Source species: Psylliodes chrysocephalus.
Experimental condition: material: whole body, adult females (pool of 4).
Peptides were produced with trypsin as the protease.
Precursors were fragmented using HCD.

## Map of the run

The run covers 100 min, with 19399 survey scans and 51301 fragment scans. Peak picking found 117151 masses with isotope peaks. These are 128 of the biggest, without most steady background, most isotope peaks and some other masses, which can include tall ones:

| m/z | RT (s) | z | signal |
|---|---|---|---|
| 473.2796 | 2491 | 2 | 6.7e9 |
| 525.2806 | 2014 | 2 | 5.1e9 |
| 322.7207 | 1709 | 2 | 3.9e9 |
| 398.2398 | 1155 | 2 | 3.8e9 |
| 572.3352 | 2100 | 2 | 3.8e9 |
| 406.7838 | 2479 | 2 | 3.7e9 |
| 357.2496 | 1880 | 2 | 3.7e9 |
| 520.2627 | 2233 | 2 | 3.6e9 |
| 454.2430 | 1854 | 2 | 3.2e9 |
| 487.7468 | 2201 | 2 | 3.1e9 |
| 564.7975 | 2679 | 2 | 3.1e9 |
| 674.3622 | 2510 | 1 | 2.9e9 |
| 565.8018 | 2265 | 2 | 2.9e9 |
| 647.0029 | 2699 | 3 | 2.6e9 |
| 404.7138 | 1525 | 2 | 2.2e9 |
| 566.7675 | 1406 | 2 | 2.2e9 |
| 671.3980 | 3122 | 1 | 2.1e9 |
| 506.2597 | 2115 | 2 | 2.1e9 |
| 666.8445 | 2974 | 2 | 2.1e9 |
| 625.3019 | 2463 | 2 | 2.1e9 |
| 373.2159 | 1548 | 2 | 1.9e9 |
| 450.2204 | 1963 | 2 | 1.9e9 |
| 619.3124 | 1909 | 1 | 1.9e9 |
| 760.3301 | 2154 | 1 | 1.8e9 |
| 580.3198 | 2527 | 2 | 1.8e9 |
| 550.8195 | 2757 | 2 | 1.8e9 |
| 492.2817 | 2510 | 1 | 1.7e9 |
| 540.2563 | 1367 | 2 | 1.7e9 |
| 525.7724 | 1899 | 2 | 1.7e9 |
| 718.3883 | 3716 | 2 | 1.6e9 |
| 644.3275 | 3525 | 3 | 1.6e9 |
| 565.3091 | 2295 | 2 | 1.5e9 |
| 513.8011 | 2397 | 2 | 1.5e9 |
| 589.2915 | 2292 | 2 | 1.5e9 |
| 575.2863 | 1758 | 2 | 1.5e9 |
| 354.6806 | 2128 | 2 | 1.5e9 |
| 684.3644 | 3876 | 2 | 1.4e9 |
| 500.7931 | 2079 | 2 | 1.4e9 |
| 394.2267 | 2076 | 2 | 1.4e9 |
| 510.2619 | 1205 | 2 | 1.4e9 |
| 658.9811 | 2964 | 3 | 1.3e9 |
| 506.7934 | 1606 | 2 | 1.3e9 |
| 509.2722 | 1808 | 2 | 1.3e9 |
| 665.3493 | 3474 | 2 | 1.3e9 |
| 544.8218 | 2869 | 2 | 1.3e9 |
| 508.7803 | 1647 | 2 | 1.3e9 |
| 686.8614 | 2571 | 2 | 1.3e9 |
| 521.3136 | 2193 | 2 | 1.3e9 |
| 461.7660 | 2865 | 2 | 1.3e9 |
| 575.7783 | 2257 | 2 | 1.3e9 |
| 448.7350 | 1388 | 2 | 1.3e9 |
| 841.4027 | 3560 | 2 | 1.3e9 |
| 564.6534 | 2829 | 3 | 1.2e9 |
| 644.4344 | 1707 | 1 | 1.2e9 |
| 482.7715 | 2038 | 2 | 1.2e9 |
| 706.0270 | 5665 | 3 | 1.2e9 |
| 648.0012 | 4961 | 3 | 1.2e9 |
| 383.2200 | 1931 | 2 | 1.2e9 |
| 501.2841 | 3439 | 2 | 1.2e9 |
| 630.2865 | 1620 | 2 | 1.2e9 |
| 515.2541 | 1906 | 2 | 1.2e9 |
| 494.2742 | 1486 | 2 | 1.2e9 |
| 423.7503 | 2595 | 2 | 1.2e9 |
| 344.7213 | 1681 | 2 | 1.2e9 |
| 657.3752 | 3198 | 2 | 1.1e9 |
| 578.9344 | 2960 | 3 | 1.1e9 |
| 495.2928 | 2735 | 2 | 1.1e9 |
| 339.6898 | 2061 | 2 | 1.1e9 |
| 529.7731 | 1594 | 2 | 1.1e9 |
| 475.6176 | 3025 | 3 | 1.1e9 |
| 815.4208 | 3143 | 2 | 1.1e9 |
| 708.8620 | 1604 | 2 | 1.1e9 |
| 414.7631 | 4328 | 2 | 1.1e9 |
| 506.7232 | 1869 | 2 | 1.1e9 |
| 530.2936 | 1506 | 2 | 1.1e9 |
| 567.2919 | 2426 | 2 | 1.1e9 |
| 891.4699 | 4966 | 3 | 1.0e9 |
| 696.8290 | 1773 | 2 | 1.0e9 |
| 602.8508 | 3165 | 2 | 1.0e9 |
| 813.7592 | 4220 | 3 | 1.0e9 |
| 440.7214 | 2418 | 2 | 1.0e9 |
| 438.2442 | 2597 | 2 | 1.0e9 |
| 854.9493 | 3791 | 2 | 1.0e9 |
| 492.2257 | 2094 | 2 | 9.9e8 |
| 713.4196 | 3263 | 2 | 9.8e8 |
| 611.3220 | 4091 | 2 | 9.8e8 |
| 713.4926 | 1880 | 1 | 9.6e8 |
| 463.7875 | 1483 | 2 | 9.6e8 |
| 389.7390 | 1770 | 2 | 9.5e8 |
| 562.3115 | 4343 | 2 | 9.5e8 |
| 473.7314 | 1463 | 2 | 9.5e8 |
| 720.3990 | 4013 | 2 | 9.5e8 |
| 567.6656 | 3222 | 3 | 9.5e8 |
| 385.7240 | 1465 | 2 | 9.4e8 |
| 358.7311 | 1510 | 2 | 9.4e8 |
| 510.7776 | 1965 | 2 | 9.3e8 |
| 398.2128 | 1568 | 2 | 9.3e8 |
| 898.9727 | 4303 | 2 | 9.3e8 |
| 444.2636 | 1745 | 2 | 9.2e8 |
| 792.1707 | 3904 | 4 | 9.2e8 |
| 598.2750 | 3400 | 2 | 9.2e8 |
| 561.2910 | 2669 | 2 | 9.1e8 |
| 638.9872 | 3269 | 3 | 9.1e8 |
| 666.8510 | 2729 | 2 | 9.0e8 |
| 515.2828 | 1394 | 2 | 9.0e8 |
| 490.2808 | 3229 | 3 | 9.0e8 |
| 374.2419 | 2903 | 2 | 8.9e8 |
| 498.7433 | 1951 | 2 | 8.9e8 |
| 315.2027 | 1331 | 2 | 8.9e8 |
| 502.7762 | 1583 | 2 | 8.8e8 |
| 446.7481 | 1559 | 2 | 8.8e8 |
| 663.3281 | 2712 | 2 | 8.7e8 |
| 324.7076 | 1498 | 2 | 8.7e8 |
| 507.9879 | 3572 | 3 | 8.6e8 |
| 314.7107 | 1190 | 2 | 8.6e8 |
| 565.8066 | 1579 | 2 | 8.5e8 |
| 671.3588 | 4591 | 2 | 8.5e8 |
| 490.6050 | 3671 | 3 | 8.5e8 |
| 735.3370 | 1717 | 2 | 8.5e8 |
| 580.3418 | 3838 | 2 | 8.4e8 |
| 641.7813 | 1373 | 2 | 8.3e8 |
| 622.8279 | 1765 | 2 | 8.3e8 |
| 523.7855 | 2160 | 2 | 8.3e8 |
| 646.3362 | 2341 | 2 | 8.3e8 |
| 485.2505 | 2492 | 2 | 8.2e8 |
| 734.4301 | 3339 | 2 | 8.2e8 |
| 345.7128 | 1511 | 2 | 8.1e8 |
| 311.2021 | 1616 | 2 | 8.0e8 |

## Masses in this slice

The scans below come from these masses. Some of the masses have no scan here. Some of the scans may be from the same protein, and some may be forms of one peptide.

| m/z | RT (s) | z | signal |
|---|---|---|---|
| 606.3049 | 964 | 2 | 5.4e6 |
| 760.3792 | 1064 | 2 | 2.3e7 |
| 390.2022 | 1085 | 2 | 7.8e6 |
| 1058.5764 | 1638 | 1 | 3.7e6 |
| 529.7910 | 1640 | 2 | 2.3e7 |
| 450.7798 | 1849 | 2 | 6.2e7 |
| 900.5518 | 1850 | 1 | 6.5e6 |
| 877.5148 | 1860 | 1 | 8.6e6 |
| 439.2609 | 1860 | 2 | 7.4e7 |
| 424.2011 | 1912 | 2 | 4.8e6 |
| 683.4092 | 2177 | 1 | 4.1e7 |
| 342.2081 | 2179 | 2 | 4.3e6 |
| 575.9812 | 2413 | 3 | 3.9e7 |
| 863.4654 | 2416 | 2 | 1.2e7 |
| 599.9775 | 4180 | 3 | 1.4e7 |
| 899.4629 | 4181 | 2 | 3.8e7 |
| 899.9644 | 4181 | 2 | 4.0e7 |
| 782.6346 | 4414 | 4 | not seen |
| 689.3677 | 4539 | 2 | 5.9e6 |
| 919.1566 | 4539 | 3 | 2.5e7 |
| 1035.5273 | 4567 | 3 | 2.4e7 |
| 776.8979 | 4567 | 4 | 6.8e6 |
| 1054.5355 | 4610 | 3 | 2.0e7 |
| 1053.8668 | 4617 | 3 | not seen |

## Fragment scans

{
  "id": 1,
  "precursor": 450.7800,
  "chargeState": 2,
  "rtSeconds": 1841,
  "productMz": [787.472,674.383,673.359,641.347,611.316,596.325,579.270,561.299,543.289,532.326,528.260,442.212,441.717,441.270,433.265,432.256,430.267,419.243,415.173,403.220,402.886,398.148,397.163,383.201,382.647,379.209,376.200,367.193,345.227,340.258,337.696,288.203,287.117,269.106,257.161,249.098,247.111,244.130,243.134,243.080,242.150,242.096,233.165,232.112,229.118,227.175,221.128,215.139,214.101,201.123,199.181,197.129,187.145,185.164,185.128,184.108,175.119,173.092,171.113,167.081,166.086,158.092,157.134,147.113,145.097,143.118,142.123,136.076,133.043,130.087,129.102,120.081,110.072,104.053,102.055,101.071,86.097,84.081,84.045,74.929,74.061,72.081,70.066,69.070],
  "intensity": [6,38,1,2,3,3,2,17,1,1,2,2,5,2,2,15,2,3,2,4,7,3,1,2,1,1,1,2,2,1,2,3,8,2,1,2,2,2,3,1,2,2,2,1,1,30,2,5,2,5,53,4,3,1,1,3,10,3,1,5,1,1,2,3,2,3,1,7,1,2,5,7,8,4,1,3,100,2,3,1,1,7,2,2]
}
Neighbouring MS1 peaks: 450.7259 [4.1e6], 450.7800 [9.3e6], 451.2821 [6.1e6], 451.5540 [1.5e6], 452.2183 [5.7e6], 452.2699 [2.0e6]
Putative IDs:
* ILLESAVR: 0.99
From: Cytoplasmic aconitate hydratase (PSYICH_LOCUS13773, A0A9P0DBD9)
Ion assignments: 72.08 Imm-V | 84.05 Imm-E-H2O | 86.10 Imm-L/I | 102.06 Imm-E | 143.12 internal AV-CO | 158.09 y1-NH3 | 171.11 internal AV | 175.12 y1 | 199.18 a2 | 215.14 internal LE-CO | 227.18 b2 | 243.13 internal LE | 257.16 y2-NH3 | 337.70 y6^2 | 340.26 b3 | 345.23 y3 | 432.26 y4 | 543.29 y5-H2O | 561.30 y5 | 674.38 y6 | 787.47 y7

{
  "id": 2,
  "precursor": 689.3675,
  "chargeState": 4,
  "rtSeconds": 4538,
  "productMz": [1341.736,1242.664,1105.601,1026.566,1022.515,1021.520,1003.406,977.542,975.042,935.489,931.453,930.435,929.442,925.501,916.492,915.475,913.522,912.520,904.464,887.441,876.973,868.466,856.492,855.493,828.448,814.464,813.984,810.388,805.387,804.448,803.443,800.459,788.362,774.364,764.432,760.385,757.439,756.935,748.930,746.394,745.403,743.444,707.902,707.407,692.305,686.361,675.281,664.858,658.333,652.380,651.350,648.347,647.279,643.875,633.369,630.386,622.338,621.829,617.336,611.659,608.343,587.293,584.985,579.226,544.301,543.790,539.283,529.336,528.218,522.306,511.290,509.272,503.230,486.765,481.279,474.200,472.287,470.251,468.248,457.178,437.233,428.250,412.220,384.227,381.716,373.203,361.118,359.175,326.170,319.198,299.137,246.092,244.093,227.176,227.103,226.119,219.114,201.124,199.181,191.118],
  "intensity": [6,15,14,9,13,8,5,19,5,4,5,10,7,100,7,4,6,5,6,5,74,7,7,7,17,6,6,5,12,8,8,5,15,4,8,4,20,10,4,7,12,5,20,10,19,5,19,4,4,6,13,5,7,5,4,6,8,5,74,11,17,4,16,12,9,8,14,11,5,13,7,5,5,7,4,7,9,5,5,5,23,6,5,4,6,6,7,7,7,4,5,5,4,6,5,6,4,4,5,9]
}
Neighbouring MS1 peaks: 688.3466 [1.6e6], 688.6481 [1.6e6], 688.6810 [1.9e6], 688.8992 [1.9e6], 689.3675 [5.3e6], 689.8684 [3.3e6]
Putative IDs:
* AFDNMLIVPPGSGIVHQVNLEYLAR selected as M+1: 0.99
From: Cytoplasmic aconitate hydratase (PSYICH_LOCUS13773, A0A9P0DBD9)
Ion assignments: 191.12 a2 | 199.18 internal LI-CO | 219.11 b2 | 227.18 internal LI | 246.09 internal NM | 299.14 internal PGSG | 326.17 y5^2 | 359.18 internal NML | 361.12 internal DNM | 412.22 internal PGSGI | 474.20 internal DNML | 509.27 internal PPGSGI | 511.29 internal PGSGIV | 522.31 y4 | 544.30 y9-H2O^2 | 579.23 b5 | 584.99 y16^3 | 617.34 y17^3 | 621.83 y10^2 | 651.35 y5 | 675.28 b6-NH3 | 692.31 b6 | 764.43 y6 | 788.36 b7-NH3 | 805.39 b7 | 828.45 y15^2 | 868.47 y16-NH3^2 | 876.97 y16^2 | 887.44 b8-NH3 | 904.46 b8 | 916.49 y17-H2O^2 | 925.50 y17^2 | 975.04 y18^2 | 977.54 y8 | 1105.60 y9 | 1242.66 y10 | 1341.74 y11

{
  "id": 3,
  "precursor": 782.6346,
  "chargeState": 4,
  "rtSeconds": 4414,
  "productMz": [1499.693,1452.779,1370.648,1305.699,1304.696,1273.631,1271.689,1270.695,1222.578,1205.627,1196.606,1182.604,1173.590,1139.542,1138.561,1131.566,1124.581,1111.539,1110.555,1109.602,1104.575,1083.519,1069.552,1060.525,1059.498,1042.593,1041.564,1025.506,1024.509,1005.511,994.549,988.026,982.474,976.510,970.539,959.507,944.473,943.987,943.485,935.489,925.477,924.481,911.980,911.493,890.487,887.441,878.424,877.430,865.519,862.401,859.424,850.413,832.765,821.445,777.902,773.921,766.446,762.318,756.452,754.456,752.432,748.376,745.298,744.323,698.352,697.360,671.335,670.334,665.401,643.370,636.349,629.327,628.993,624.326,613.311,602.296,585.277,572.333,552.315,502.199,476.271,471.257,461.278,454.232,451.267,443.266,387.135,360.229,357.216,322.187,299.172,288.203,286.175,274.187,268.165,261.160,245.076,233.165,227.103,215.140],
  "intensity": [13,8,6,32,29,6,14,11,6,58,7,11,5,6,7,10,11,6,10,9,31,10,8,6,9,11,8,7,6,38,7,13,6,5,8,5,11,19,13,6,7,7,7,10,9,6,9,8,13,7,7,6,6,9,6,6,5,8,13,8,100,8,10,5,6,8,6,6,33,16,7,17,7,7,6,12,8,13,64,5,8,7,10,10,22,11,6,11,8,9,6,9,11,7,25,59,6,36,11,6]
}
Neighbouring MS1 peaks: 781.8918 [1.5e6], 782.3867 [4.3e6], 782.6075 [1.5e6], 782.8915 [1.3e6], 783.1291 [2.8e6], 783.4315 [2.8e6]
Putative IDs:
* ATIANMC[+57.0215]PEYGATVGHFPVDEISLTYLR selected as M+2: 0.99
From: Cytoplasmic aconitate hydratase (PSYICH_LOCUS13773, A0A9P0DBD9)
Ion assignments: 268.17 b3-H2O | 286.18 b3 | 288.20 y2 | 299.17 internal IAN | 357.22 b4 | 387.14 internal C[+57.0215]PE | 451.27 y3 | 454.23 b5-NH3 | 471.26 b5 | 552.32 y4 | 585.28 b6-NH3 | 602.30 b6 | 665.40 y5 | 744.32 b7-H2O | 745.30 b7-NH3 | 752.43 y6 | 762.32 b7 | 865.52 y7 | 959.51 y17^2 | 988.03 y18^2 | 994.55 y8 | 1069.55 y19^2 | 1109.60 y9 | 1173.59 y21-H2O^2 | 1182.60 y21^2 | 1305.70 y11 | 1452.78 y12

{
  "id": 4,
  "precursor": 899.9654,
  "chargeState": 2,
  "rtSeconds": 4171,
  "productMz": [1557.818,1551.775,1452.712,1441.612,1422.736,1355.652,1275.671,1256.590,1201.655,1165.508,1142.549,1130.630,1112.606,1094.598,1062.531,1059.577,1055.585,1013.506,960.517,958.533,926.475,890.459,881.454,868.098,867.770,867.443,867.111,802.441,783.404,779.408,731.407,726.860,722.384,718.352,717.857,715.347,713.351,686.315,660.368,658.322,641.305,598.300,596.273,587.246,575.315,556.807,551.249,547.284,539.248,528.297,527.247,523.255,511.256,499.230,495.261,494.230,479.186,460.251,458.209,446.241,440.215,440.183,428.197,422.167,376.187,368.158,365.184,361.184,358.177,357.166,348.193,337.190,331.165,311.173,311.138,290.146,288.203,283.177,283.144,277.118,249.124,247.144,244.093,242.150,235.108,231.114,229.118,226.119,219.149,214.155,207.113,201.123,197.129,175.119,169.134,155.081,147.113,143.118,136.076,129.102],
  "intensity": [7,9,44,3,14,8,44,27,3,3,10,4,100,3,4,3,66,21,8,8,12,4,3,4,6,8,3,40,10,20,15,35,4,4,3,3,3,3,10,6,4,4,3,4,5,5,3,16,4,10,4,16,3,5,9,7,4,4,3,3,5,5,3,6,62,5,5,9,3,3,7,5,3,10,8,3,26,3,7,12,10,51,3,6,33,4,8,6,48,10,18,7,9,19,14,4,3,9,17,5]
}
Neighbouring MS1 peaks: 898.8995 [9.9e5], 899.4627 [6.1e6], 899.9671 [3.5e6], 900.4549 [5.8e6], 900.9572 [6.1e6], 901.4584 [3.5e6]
Putative IDs:
* FVEFYGPGVAALSVADR selected as M+1: 0.99
From: Cytoplasmic aconitate hydratase (PSYICH_LOCUS13773, A0A9P0DBD9)
Ion assignments: 136.08 Imm-Y | 155.08 internal GP | 175.12 y1 | 201.12 internal LS | 219.15 a2 | 229.12 internal VE | 242.15 internal VAA | 247.14 b2 | 249.12 internal EF-CO | 277.12 internal EF | 283.14 internal FY-CO | 290.15 y2 | 311.14 internal FY | 311.17 internal GPGV | 348.19 a3 | 358.18 b3-H2O | 361.18 y3 | 368.16 internal FYG | 376.19 b3 | 440.18 internal EFY | 460.25 y4 | 495.26 a4 | 523.26 b4 | 528.30 y11^2 | 539.25 internal VEFY | 547.28 y5 | 556.81 y12^2 | 658.32 a5 | 660.37 y6 | 686.32 b5 | 731.41 y7 | 802.44 y8 | 890.46 p-H2O^2 | 958.53 y10 | 1055.59 y11 | 1094.60 y12-H2O | 1112.61 y12 | 1275.67 y13 | 1422.74 y14 | 1551.78 y15

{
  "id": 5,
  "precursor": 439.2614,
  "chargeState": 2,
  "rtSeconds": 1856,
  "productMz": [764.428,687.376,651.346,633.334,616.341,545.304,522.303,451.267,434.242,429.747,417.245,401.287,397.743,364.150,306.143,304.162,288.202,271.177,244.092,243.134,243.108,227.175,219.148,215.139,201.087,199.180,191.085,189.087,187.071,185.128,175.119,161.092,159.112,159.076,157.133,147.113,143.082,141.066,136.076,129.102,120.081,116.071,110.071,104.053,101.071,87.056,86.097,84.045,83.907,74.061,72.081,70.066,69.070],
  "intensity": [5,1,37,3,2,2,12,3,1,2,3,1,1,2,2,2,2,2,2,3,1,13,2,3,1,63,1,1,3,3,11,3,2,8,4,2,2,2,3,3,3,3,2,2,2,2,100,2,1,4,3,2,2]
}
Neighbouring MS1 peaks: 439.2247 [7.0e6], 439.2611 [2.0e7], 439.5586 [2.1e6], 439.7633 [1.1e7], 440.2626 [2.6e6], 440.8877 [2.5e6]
Putative IDs:
* IIEAYLR: 0.99
From: Cytoplasmic aconitate hydratase (PSYICH_LOCUS13773, A0A9P0DBD9)
Ion assignments: 84.05 Imm-E-H2O | 86.10 Imm-L/I | 136.08 Imm-Y | 175.12 y1 | 199.18 a2 | 201.09 internal EA | 215.14 internal IE-CO | 227.18 b2 | 243.13 internal IE | 271.18 y2-NH3 | 288.20 y2 | 364.15 internal EAY | 434.24 y3-NH3 | 451.27 y3 | 522.30 y4 | 633.33 y5-H2O | 651.35 y5 | 764.43 y6

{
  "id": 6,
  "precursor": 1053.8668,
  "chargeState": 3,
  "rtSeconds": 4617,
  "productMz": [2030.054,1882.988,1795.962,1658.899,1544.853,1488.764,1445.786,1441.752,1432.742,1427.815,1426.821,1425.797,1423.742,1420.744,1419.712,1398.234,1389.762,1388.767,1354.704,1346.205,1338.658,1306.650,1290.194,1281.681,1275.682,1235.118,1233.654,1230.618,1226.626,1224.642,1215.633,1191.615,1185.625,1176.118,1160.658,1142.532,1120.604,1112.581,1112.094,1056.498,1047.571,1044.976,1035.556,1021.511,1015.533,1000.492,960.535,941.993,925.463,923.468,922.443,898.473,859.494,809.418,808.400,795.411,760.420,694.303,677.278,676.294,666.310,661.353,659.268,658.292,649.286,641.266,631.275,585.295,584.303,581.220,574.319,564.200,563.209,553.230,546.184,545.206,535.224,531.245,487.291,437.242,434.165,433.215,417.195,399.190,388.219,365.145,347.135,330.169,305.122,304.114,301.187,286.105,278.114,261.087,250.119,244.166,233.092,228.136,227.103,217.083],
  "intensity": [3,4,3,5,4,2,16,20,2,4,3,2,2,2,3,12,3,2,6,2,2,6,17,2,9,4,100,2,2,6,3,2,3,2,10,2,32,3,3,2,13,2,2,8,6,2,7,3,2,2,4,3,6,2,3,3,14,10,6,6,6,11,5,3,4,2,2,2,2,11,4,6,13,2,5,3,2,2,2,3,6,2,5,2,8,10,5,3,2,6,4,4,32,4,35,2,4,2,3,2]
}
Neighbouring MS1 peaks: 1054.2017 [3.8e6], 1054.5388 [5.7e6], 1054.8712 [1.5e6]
Putative IDs:
* NYSSELPEPIFSHNVGLDLSTVVSSVSGPK: 0.99
From: Cytoplasmic aconitate hydratase (PSYICH_LOCUS13773, A0A9P0DBD9)
Ion assignments: 217.08 internal SE | 227.10 internal PE | 244.17 y2 | 250.12 a2 | 261.09 b2-NH3 | 278.11 b2 | 286.11 internal SSE-H2O | 301.19 y3 | 304.11 internal SSE | 330.17 internal SEL | 347.14 b3-H2O | 365.15 b3 | 388.22 y4 | 434.17 b4-H2O | 437.24 internal LPEP | 487.29 y5 | 553.23 a5 | 563.21 b5-H2O | 564.20 b5-NH3 | 574.32 y6 | 581.22 b5 | 661.35 y7 | 666.31 a6 | 676.29 b6-H2O | 677.28 b6-NH3 | 694.30 b6 | 760.42 y8 | 859.49 y9 | 898.47 y18^2 | 941.99 y19^2 | 960.54 y10 | 1015.53 y20^2 | 1047.57 y11 | 1112.09 y22-NH3^2 | 1120.60 y22^2 | 1142.53 b21-NH3^2 | 1160.66 y12 | 1176.12 y23-H2O^2 | 1224.64 y24-H2O^2 | 1233.65 y24^2 | 1275.68 y13 | 1281.68 y25-NH3^2 | 1290.19 y25^2 | 1346.21 y26-NH3^2 | 1354.70 y26^2 | 1388.77 y14 | 1389.76 y14 iso1 | 1398.23 y27^2 | 1432.74 y28-H2O^2 | 1441.75 y28^2 | 1445.79 y15 | 1544.85 y16 | 1658.90 y17 | 1795.96 y18 | 1882.99 y19 | 2030.05 y20

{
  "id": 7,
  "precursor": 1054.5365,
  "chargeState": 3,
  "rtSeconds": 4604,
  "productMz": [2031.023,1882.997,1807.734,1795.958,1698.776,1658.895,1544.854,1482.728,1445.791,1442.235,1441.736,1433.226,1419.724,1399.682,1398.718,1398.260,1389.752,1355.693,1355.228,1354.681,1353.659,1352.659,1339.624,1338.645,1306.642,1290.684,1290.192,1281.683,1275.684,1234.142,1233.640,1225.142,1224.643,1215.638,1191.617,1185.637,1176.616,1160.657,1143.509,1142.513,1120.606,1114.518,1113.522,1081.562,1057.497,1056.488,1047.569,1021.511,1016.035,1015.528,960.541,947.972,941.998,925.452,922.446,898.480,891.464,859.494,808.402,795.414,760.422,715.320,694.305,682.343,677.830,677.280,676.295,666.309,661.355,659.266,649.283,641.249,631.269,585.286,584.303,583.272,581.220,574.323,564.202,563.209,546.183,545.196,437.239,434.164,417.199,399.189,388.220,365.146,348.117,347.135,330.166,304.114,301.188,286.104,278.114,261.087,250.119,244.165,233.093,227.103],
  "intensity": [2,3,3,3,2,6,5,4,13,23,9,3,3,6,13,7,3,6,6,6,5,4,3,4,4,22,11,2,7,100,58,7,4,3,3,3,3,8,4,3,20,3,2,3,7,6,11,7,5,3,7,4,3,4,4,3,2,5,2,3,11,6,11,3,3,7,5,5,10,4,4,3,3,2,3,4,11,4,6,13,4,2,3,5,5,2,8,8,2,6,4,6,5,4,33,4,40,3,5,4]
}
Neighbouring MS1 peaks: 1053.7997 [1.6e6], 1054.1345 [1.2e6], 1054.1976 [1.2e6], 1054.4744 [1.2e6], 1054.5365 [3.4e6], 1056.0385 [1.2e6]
Putative IDs:
* NYSSELPEPIFSHNVGLDLSTVVSSVSGPK selected as M+2: 0.99
From: Cytoplasmic aconitate hydratase (PSYICH_LOCUS13773, A0A9P0DBD9)
Ion assignments: 227.10 internal PE | 244.17 y2 | 250.12 a2 | 261.09 b2-NH3 | 278.11 b2 | 286.10 internal SSE-H2O | 301.19 y3 | 304.11 internal SSE | 330.17 internal SEL | 347.14 b3-H2O | 348.12 b3-NH3 | 365.15 b3 | 388.22 y4 | 417.20 internal SSEL | 434.16 b4-H2O | 437.24 internal LPEP | 563.21 b5-H2O | 564.20 b5-NH3 | 574.32 y6 | 581.22 b5 | 661.36 y7 | 666.31 a6 | 676.30 b6-H2O | 677.28 b6-NH3 | 694.31 b6 | 760.42 y8 | 859.49 y9 | 898.48 y18^2 | 942.00 y19^2 | 960.54 y10 | 1015.53 y20^2 | 1016.04 y20^2 iso1 | 1047.57 y11 | 1113.52 b10-NH3 | 1114.52 b10-NH3 iso1 | 1120.61 y22^2 | 1160.66 y12 | 1176.62 y23-NH3^2 | 1224.64 y24-H2O^2 | 1225.14 y24-NH3^2 | 1233.64 y24^2 | 1234.14 y24^2 iso1 | 1275.68 y13 | 1281.68 y25-NH3^2 | 1290.19 y25^2 | 1290.68 y25^2 iso1 | 1433.23 y28-NH3^2 | 1441.74 y28^2 | 1442.24 y28^2 iso1 | 1445.79 y15 | 1544.85 y16 | 1658.90 y17 | 1795.96 y18 | 1883.00 y19

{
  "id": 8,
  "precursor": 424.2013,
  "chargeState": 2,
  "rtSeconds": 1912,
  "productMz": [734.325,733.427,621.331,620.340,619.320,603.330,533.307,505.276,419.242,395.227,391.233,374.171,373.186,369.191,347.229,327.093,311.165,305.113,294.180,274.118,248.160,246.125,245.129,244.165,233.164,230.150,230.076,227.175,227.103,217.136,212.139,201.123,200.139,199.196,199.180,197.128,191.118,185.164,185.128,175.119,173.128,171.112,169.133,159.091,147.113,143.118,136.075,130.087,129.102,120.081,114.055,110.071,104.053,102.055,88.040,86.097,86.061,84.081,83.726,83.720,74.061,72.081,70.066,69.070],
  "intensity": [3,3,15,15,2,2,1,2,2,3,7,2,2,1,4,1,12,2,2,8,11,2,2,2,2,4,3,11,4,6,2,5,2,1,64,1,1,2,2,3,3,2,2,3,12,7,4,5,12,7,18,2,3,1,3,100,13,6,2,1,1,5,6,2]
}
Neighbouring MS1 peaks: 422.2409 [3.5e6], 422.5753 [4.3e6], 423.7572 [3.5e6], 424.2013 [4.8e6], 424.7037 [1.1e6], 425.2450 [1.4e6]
Putative IDs:
* [+42.0106]-ADNNPFK: 0.99
From: Cytoplasmic aconitate hydratase (PSYICH_LOCUS13773, A0A9P0DBD9)
Ion assignments: 70.07 Imm-P | 84.08 Imm-K-NH3 | 86.06 a1 | 88.04 Imm-D | 114.06 b1 | 120.08 Imm-F | 129.10 y1-H2O | 130.09 y1-NH3 | 147.11 y1 | 294.18 y2 | 391.23 y3 | 505.28 y4 | 619.32 y5

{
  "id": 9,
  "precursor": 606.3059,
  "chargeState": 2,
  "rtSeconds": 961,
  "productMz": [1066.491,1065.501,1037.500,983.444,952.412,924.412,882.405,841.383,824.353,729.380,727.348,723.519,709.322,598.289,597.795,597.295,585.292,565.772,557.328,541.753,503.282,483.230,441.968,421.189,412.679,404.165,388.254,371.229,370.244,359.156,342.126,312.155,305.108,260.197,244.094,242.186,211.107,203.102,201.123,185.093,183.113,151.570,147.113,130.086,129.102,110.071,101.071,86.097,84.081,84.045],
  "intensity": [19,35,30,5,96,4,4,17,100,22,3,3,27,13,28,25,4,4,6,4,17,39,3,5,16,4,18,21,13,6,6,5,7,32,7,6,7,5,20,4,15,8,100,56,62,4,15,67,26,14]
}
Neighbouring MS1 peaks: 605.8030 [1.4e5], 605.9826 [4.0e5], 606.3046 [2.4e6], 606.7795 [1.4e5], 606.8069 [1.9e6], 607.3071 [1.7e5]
Putative IDs:
* [-17.0265]-QTNRPEDQIK: 0.85
* anything else: 0.15
From: Cytoplasmic aconitate hydratase (PSYICH_LOCUS13773, A0A9P0DBD9)
Ion assignments: 84.05 a1 | 84.08 Imm-K-NH3 | 86.10 Imm-L/I | 101.07 Imm-Q | 129.10 y1-H2O | 130.09 y1-NH3 | 147.11 y1 | 185.09 a2 | 242.19 y2-H2O | 244.09 internal DQ | 260.20 y2 | 370.24 y3-H2O | 371.23 y3-NH3 | 388.25 y3 | 404.17 b7-NH3^2 | 412.68 b7^2 | 483.23 b4 | 503.28 y4 | 597.30 p-H2O^2 | 597.80 p-NH3^2 | 709.32 b6 | 729.38 y6 | 824.35 b7 | 924.41 a8 | 952.41 b8 | 1037.50 a9 | 1065.50 b9

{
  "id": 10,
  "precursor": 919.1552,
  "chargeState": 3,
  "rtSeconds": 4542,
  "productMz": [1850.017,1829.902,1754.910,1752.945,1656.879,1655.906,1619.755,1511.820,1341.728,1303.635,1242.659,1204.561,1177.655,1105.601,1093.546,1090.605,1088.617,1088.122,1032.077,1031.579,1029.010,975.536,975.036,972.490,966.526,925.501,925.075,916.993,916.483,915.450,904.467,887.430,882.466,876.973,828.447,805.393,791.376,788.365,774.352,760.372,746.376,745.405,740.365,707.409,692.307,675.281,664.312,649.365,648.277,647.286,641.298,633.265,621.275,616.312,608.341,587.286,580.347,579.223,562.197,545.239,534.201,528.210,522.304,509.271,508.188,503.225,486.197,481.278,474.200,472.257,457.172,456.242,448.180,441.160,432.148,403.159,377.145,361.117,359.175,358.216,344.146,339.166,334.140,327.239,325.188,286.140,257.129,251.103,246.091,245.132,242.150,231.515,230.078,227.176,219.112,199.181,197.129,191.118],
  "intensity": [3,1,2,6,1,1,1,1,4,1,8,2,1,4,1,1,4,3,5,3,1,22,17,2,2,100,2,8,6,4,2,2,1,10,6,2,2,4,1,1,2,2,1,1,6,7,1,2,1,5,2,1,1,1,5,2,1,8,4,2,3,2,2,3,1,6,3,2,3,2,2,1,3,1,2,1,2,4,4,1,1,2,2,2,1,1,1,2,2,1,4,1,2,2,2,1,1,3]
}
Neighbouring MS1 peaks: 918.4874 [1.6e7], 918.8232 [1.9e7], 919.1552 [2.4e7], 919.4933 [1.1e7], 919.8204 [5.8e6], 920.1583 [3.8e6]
Putative IDs:
* AFDNMLIVPPGSGIVHQVNLEYLAR selected as M+2: 0.99
From: Cytoplasmic aconitate hydratase (PSYICH_LOCUS13773, A0A9P0DBD9)
Ion assignments: 191.12 a2 | 197.13 internal VP | 199.18 internal LI-CO | 219.11 b2 | 227.18 internal LI | 230.08 internal DN | 245.13 internal ML | 246.09 internal NM | 334.14 b3 | 339.17 internal PPGS | 358.22 internal MLI | 359.18 internal NML | 361.12 internal DNM | 377.15 internal FDN | 448.18 b4 | 472.26 internal NMLI | 474.20 internal DNML | 508.19 internal FDNM | 509.27 internal PPGSGI | 522.30 y4 | 562.20 b5-NH3 | 579.22 b5 | 664.31 a6 | 675.28 b6-NH3 | 692.31 b6 | 788.37 b7-NH3 | 805.39 b7 | 828.45 y15^2 | 876.97 y16^2 | 887.43 b8-NH3 | 904.47 b8 | 916.99 y17-NH3^2 | 925.50 y17^2 | 966.53 y18-NH3^2 | 975.04 y18^2 | 975.54 y18^2 iso1 | 1031.58 y19^2 | 1032.08 y19^2 iso1 | 1088.12 y20^2 | 1088.62 y20^2 iso1 | 1105.60 y9 | 1242.66 y10 | 1341.73 y11 | 1752.95 y16

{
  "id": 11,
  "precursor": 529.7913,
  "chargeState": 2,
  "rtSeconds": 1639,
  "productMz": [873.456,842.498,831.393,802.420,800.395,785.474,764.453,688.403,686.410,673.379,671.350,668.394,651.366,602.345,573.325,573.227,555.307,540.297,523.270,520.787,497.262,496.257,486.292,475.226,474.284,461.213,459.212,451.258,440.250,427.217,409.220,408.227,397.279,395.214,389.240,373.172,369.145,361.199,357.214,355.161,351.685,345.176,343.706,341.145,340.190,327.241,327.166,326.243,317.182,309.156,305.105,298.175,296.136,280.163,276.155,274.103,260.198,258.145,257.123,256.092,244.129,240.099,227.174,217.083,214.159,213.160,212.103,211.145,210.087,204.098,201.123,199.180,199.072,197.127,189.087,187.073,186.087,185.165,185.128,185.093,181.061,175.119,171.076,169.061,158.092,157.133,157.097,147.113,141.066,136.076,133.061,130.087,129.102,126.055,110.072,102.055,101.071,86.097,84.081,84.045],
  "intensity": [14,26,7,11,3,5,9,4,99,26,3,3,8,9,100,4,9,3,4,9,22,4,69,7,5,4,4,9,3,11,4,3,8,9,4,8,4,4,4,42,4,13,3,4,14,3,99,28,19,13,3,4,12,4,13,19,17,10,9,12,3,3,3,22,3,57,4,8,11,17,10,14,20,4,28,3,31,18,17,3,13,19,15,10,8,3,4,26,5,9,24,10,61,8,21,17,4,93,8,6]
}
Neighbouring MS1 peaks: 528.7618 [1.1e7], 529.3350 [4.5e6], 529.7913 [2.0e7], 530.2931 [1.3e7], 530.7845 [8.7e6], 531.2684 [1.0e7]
Putative IDs:
* ESGVISPLEK: 0.99
From: Cytoplasmic aconitate hydratase (PSYICH_LOCUS13773, A0A9P0DBD9)
Ion assignments: 84.05 Imm-E-H2O | 84.08 Imm-K-NH3 | 86.10 Imm-L/I | 102.06 a1 | 129.10 y1-H2O | 130.09 y1-NH3 | 147.11 y1 | 157.10 internal GV | 185.09 internal SP | 185.17 internal VI-CO | 189.09 a2 | 199.07 b2-H2O | 201.12 internal IS | 211.15 internal PL | 213.16 internal VI | 217.08 b2 | 244.13 internal SGV | 256.09 b3-H2O | 258.15 y2-H2O | 274.10 b3 | 276.16 y2 | 280.16 internal ISP-H2O | 298.18 internal ISP | 343.71 y6^2 | 345.18 a4 | 355.16 b4-H2O | 357.21 internal SGVI | 373.17 b4 | 389.24 y3 | 427.22 internal SPLE | 486.29 y4 | 520.79 p-H2O^2 | 573.33 y5 | 668.39 y6-H2O | 686.41 y6 | 785.47 y7 | 842.50 y8
Another precursor seems to contribute: ANAEAQLWR, 2+, precursor 529.77. Ions: 175.12 y1 | 186.09 b2 | 257.12 b3 | 361.20 y2 | 474.28 y3 | 602.35 y4 | 673.38 y5 | 802.42 y6 | 873.46 y7

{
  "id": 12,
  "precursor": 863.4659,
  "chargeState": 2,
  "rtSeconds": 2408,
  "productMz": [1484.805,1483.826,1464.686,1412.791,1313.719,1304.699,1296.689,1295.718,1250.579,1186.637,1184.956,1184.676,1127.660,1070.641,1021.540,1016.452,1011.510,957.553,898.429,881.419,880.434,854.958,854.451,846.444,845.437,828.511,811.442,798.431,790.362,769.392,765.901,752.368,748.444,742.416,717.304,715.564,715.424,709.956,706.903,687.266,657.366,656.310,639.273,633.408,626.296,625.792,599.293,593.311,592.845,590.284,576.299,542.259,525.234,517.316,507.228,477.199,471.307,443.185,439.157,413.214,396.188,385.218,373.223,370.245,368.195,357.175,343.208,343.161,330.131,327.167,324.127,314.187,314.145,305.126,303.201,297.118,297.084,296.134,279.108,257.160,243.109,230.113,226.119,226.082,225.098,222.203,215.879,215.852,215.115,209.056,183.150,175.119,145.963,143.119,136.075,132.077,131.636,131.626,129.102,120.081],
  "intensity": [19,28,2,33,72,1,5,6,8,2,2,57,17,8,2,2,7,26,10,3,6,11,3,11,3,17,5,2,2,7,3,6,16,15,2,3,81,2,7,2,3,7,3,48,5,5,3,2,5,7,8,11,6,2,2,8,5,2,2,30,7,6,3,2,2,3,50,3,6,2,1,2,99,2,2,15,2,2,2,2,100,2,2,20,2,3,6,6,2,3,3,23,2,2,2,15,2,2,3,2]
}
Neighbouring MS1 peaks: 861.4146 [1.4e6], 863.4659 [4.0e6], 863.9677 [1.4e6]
Putative IDs:
* NQAVEGGIEIPFKPAR: 0.99
From: Cytoplasmic aconitate hydratase (PSYICH_LOCUS13773, A0A9P0DBD9)
Ion assignments: 120.08 Imm-F | 175.12 y1 | 215.12 a2 | 225.10 b2-H2O | 226.08 b2-NH3 | 243.11 b2 | 296.13 b3-H2O | 297.12 b3-NH3 | 314.15 b3 | 343.16 internal VEGG | 343.21 y3 | 357.18 internal AVEG | 373.22 internal PFK | 385.22 a4 | 396.19 b4-NH3 | 413.21 b4 | 471.31 y4 | 525.23 b5-NH3 | 542.26 b5 | 592.85 y11^2 | 639.27 b7-NH3 | 656.31 b7 | 657.37 y12^2 | 706.90 y13^2 | 715.42 y6 | 742.42 y14^2 | 752.37 b8-NH3 | 769.39 b8 | 828.51 y7 | 854.45 p-H2O^2 | 854.96 p-NH3^2 | 898.43 b9 | 957.55 y8 | 1011.51 b10 | 1070.64 y9 | 1127.66 y10 | 1184.68 y11 | 1295.72 y12-H2O | 1296.69 y12-NH3 | 1313.72 y12 | 1412.79 y13 | 1483.83 y14

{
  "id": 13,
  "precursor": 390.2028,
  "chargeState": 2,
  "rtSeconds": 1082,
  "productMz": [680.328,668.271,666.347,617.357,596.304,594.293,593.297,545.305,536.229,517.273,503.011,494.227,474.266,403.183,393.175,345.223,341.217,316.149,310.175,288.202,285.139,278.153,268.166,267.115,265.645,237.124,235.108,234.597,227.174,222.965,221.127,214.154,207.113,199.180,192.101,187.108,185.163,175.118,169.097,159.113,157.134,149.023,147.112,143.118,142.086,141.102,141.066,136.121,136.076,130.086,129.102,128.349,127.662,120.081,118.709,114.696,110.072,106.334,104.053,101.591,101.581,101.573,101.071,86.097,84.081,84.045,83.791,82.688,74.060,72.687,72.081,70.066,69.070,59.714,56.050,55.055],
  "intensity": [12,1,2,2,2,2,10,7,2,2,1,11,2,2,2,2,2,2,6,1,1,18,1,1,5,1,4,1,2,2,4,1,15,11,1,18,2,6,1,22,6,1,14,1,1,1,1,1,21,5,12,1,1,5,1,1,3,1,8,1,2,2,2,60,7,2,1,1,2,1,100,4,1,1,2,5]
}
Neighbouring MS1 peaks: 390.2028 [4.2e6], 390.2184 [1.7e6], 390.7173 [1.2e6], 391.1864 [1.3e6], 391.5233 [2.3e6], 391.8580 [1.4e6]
Putative IDs:
* VSVTDMK: 0.99
From: Cytoplasmic aconitate hydratase (PSYICH_LOCUS13773, A0A9P0DBD9)
Ion assignments: 72.08 Imm-V | 74.06 Imm-T | 84.08 Imm-K-NH3 | 104.05 Imm-M | 129.10 y1-H2O | 130.09 y1-NH3 | 147.11 y1 | 159.11 a2 | 169.10 b2-H2O | 187.11 b2 | 268.17 b3-H2O | 278.15 y2 | 316.15 internal VTD | 403.18 internal SVTD | 494.23 y4 | 593.30 y5 | 680.33 y6

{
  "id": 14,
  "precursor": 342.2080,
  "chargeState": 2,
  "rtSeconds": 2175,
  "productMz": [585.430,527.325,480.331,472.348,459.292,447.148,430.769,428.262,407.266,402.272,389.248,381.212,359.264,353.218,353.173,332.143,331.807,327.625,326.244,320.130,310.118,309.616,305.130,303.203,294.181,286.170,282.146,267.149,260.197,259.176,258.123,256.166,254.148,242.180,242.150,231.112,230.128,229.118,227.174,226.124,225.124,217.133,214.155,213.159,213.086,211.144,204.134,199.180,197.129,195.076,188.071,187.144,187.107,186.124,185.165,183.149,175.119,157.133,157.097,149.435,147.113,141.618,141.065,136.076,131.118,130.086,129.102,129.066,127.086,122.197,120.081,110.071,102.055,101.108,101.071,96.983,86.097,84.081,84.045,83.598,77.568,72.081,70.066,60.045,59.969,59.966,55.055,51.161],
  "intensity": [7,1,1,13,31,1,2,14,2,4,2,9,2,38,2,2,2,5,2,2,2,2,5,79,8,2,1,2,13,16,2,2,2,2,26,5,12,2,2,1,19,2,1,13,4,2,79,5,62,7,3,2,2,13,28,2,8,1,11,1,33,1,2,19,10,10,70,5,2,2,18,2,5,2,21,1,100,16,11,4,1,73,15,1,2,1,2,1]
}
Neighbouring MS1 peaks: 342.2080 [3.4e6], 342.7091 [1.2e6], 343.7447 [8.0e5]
Putative IDs:
* [-17.0265]-QLGVVGK: 0.99
From: Cytoplasmic aconitate hydratase (PSYICH_LOCUS13773, A0A9P0DBD9)
Ion assignments: 72.08 Imm-V | 84.05 a1 | 84.08 Imm-K-NH3 | 86.10 Imm-L/I | 101.07 Imm-Q | 101.11 Imm-K | 129.10 y1-H2O | 130.09 y1-NH3 | 147.11 y1 | 157.10 internal GV | 186.12 y2-H2O | 187.11 y2-NH3 | 197.13 a2 | 204.13 y2 | 225.12 b2 | 254.15 a3 | 256.17 internal GVV | 282.15 b3 | 303.20 y3 | 353.22 a4 | 381.21 b4 | 402.27 y4 | 459.29 y5

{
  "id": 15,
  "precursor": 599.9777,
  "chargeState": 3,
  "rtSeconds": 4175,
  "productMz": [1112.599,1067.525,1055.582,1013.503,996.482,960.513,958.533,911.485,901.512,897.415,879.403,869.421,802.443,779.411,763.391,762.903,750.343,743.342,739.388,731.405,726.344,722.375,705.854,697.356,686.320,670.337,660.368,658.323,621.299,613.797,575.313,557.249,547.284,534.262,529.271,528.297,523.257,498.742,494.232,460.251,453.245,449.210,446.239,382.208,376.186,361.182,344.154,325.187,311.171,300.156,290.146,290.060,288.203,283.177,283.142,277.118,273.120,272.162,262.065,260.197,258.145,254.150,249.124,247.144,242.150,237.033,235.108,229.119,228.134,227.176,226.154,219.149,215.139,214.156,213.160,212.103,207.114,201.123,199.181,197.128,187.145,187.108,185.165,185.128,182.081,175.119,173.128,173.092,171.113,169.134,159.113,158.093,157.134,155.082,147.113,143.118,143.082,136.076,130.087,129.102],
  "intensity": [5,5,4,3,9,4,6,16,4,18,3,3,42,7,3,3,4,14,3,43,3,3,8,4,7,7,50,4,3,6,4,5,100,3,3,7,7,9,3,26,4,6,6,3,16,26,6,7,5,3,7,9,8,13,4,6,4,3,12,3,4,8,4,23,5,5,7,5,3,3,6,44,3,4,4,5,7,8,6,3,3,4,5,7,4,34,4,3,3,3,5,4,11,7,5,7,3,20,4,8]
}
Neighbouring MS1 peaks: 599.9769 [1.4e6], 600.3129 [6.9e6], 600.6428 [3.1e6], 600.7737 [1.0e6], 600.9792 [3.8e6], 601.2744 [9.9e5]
Putative IDs:
* FVEFYGPGVAALSVADR: 0.99
From: Cytoplasmic aconitate hydratase (PSYICH_LOCUS13773, A0A9P0DBD9)
Ion assignments: 136.08 Imm-Y | 143.08 internal AA | 143.12 internal VA-CO | 155.08 internal GP | 157.13 internal AL-CO | 158.09 y1-NH3 | 159.11 internal SV-CO | 171.11 internal VA | 173.13 internal LS-CO | 175.12 y1 | 185.13 internal AL | 187.11 internal SV | 201.12 internal LS | 212.10 internal GPG | 219.15 a2 | 228.13 internal GVA | 229.12 internal VE | 242.15 internal VAA | 247.14 b2 | 249.12 internal EF-CO | 254.15 internal PGV | 258.15 internal SVA | 272.16 internal ALS | 273.12 y2-NH3 | 277.12 internal EF | 290.15 y2 | 311.17 internal GPGV | 325.19 internal PGVA | 344.15 y3-NH3 | 361.18 y3 | 376.19 b3 | 460.25 y4 | 523.26 b4 | 528.30 y11^2 | 529.27 y5-H2O | 547.28 y5 | 658.32 a5 | 660.37 y6 | 686.32 b5 | 731.41 y7 | 743.34 b6 | 802.44 y8 | 869.42 a8 | 879.40 b8-H2O | 897.42 b8 | 901.51 y9 | 958.53 y10 | 996.48 b9 | 1055.58 y11 | 1067.53 b10 | 1112.60 y12

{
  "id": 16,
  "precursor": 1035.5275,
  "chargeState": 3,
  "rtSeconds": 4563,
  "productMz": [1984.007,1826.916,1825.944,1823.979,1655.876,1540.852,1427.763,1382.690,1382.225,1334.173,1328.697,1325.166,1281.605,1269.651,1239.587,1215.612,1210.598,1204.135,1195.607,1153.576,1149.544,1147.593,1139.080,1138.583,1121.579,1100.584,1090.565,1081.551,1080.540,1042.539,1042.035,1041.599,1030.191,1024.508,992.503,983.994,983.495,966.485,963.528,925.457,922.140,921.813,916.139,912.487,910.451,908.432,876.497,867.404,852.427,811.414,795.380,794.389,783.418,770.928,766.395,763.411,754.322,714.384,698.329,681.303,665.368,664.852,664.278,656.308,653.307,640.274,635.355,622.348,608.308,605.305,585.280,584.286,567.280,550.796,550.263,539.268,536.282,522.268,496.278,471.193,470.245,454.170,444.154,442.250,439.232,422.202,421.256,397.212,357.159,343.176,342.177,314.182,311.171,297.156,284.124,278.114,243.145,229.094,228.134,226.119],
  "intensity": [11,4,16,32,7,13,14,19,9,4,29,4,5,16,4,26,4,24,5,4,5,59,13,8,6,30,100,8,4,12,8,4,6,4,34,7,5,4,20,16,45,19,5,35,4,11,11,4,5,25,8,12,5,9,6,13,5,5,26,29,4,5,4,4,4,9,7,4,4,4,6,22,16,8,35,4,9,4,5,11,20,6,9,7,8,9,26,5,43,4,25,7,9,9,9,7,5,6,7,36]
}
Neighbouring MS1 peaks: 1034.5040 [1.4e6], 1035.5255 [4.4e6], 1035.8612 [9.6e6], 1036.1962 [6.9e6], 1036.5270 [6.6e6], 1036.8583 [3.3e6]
Putative IDs:
* LGGNPQMINPVC[+57.0215]PADLVIDHSIQVDFVR: 0.99
From: Cytoplasmic aconitate hydratase (PSYICH_LOCUS13773, A0A9P0DBD9)
Ion assignments: 226.12 internal PQ | 228.13 b3 | 229.09 internal GGN | 284.12 internal PAD | 311.17 internal NPV | 314.18 a4 | 342.18 b4 | 357.16 internal PQM | 421.26 y3 | 422.20 b5-NH3 | 439.23 b5 | 444.15 internal C[+57.0215]PAD | 470.25 internal PQMI | 496.28 internal PADLV | 536.28 y4 | 550.26 b6-NH3 | 550.80 y9^2 | 584.29 internal PQMIN | 608.31 y10^2 | 635.36 y5 | 640.27 internal PVC[+57.0215]PAD | 664.85 y11^2 | 681.30 b7-NH3 | 698.33 b7 | 714.38 y12^2 | 763.41 y6 | 770.93 y13^2 | 783.42 a8 | 794.39 b8-NH3 | 811.41 b8 | 876.50 y7 | 908.43 b9-NH3 | 912.49 y16^2 | 925.46 b9 | 963.53 y8 | 983.50 y17-H2O^2 | 983.99 y17-NH3^2 | 992.50 y17^2 | 1042.04 y18^2 | 1042.54 y18^2 iso1 | 1081.55 y19-H2O^2 | 1090.57 y19^2 | 1100.58 y9 | 1121.58 b11 | 1138.58 y20-H2O^2 | 1139.08 y20-NH3^2 | 1147.59 y20^2 | 1195.61 y21-NH3^2 | 1204.14 y21^2 | 1215.61 y10 | 1269.65 y22^2 | 1281.61 b12 | 1325.17 y23-NH3^2 | 1328.70 y11 | 1427.76 y12 | 1540.85 y13 | 1655.88 y14 | 1823.98 y16 | 1984.01 y17

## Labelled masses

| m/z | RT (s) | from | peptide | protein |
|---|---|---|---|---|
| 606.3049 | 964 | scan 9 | [-17.0265]-QTNRPEDQIK | Cytoplasmic aconitate hydratase (A0A9P0DBD9) |
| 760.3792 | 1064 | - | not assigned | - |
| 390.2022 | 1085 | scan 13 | VSVTDMK | Cytoplasmic aconitate hydratase (A0A9P0DBD9) |
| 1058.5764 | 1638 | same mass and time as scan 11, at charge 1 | ESGVISPLEK | Cytoplasmic aconitate hydratase (A0A9P0DBD9) |
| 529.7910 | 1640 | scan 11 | ESGVISPLEK | Cytoplasmic aconitate hydratase (A0A9P0DBD9) |
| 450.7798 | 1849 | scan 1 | ILLESAVR | Cytoplasmic aconitate hydratase (A0A9P0DBD9) |
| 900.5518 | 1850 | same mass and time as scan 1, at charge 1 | ILLESAVR | Cytoplasmic aconitate hydratase (A0A9P0DBD9) |
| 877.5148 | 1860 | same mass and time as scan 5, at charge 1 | IIEAYLR | Cytoplasmic aconitate hydratase (A0A9P0DBD9) |
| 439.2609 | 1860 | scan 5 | IIEAYLR | Cytoplasmic aconitate hydratase (A0A9P0DBD9) |
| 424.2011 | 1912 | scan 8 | [+42.0106]-ADNNPFK | Cytoplasmic aconitate hydratase (A0A9P0DBD9) |
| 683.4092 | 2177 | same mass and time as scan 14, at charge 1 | [-17.0265]-QLGVVGK | Cytoplasmic aconitate hydratase (A0A9P0DBD9) |
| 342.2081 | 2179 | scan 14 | [-17.0265]-QLGVVGK | Cytoplasmic aconitate hydratase (A0A9P0DBD9) |
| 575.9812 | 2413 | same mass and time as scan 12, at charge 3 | NQAVEGGIEIPFKPAR | Cytoplasmic aconitate hydratase (A0A9P0DBD9) |
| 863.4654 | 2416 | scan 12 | NQAVEGGIEIPFKPAR | Cytoplasmic aconitate hydratase (A0A9P0DBD9) |
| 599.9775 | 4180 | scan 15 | FVEFYGPGVAALSVADR | Cytoplasmic aconitate hydratase (A0A9P0DBD9) |
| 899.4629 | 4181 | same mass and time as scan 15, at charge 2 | FVEFYGPGVAALSVADR | Cytoplasmic aconitate hydratase (A0A9P0DBD9) |
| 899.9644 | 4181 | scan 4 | FVEFYGPGVAALSVADR selected as M+1 | Cytoplasmic aconitate hydratase (A0A9P0DBD9) |
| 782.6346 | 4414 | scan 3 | ATIANMC[+57.0215]PEYGATVGHFPVDEISLTYLR selected as M+2 | Cytoplasmic aconitate hydratase (A0A9P0DBD9) |
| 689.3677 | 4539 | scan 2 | AFDNMLIVPPGSGIVHQVNLEYLAR selected as M+1 | Cytoplasmic aconitate hydratase (A0A9P0DBD9) |
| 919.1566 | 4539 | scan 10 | AFDNMLIVPPGSGIVHQVNLEYLAR selected as M+2 | Cytoplasmic aconitate hydratase (A0A9P0DBD9) |
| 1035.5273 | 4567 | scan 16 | LGGNPQMINPVC[+57.0215]PADLVIDHSIQVDFVR | Cytoplasmic aconitate hydratase (A0A9P0DBD9) |
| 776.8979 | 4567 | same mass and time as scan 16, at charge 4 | LGGNPQMINPVC[+57.0215]PADLVIDHSIQVDFVR | Cytoplasmic aconitate hydratase (A0A9P0DBD9) |
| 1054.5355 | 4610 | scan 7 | NYSSELPEPIFSHNVGLDLSTVVSSVSGPK selected as M+2 | Cytoplasmic aconitate hydratase (A0A9P0DBD9) |
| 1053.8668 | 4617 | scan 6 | NYSSELPEPIFSHNVGLDLSTVVSSVSGPK | Cytoplasmic aconitate hydratase (A0A9P0DBD9) |

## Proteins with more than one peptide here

- Scans 1, 2, 3, 4, 5, 6, 7, 8, 9, 10, 11, 12, 13, 14, 15 and 16: 13 peptides of Cytoplasmic aconitate hydratase (PSYICH_LOCUS13773, A0A9P0DBD9). These scans cover residues 2-8, 42-49, 70-85, 110-137, 166-190, 275-343, 350-379, 385-391 and 489-498 of its 894 residues.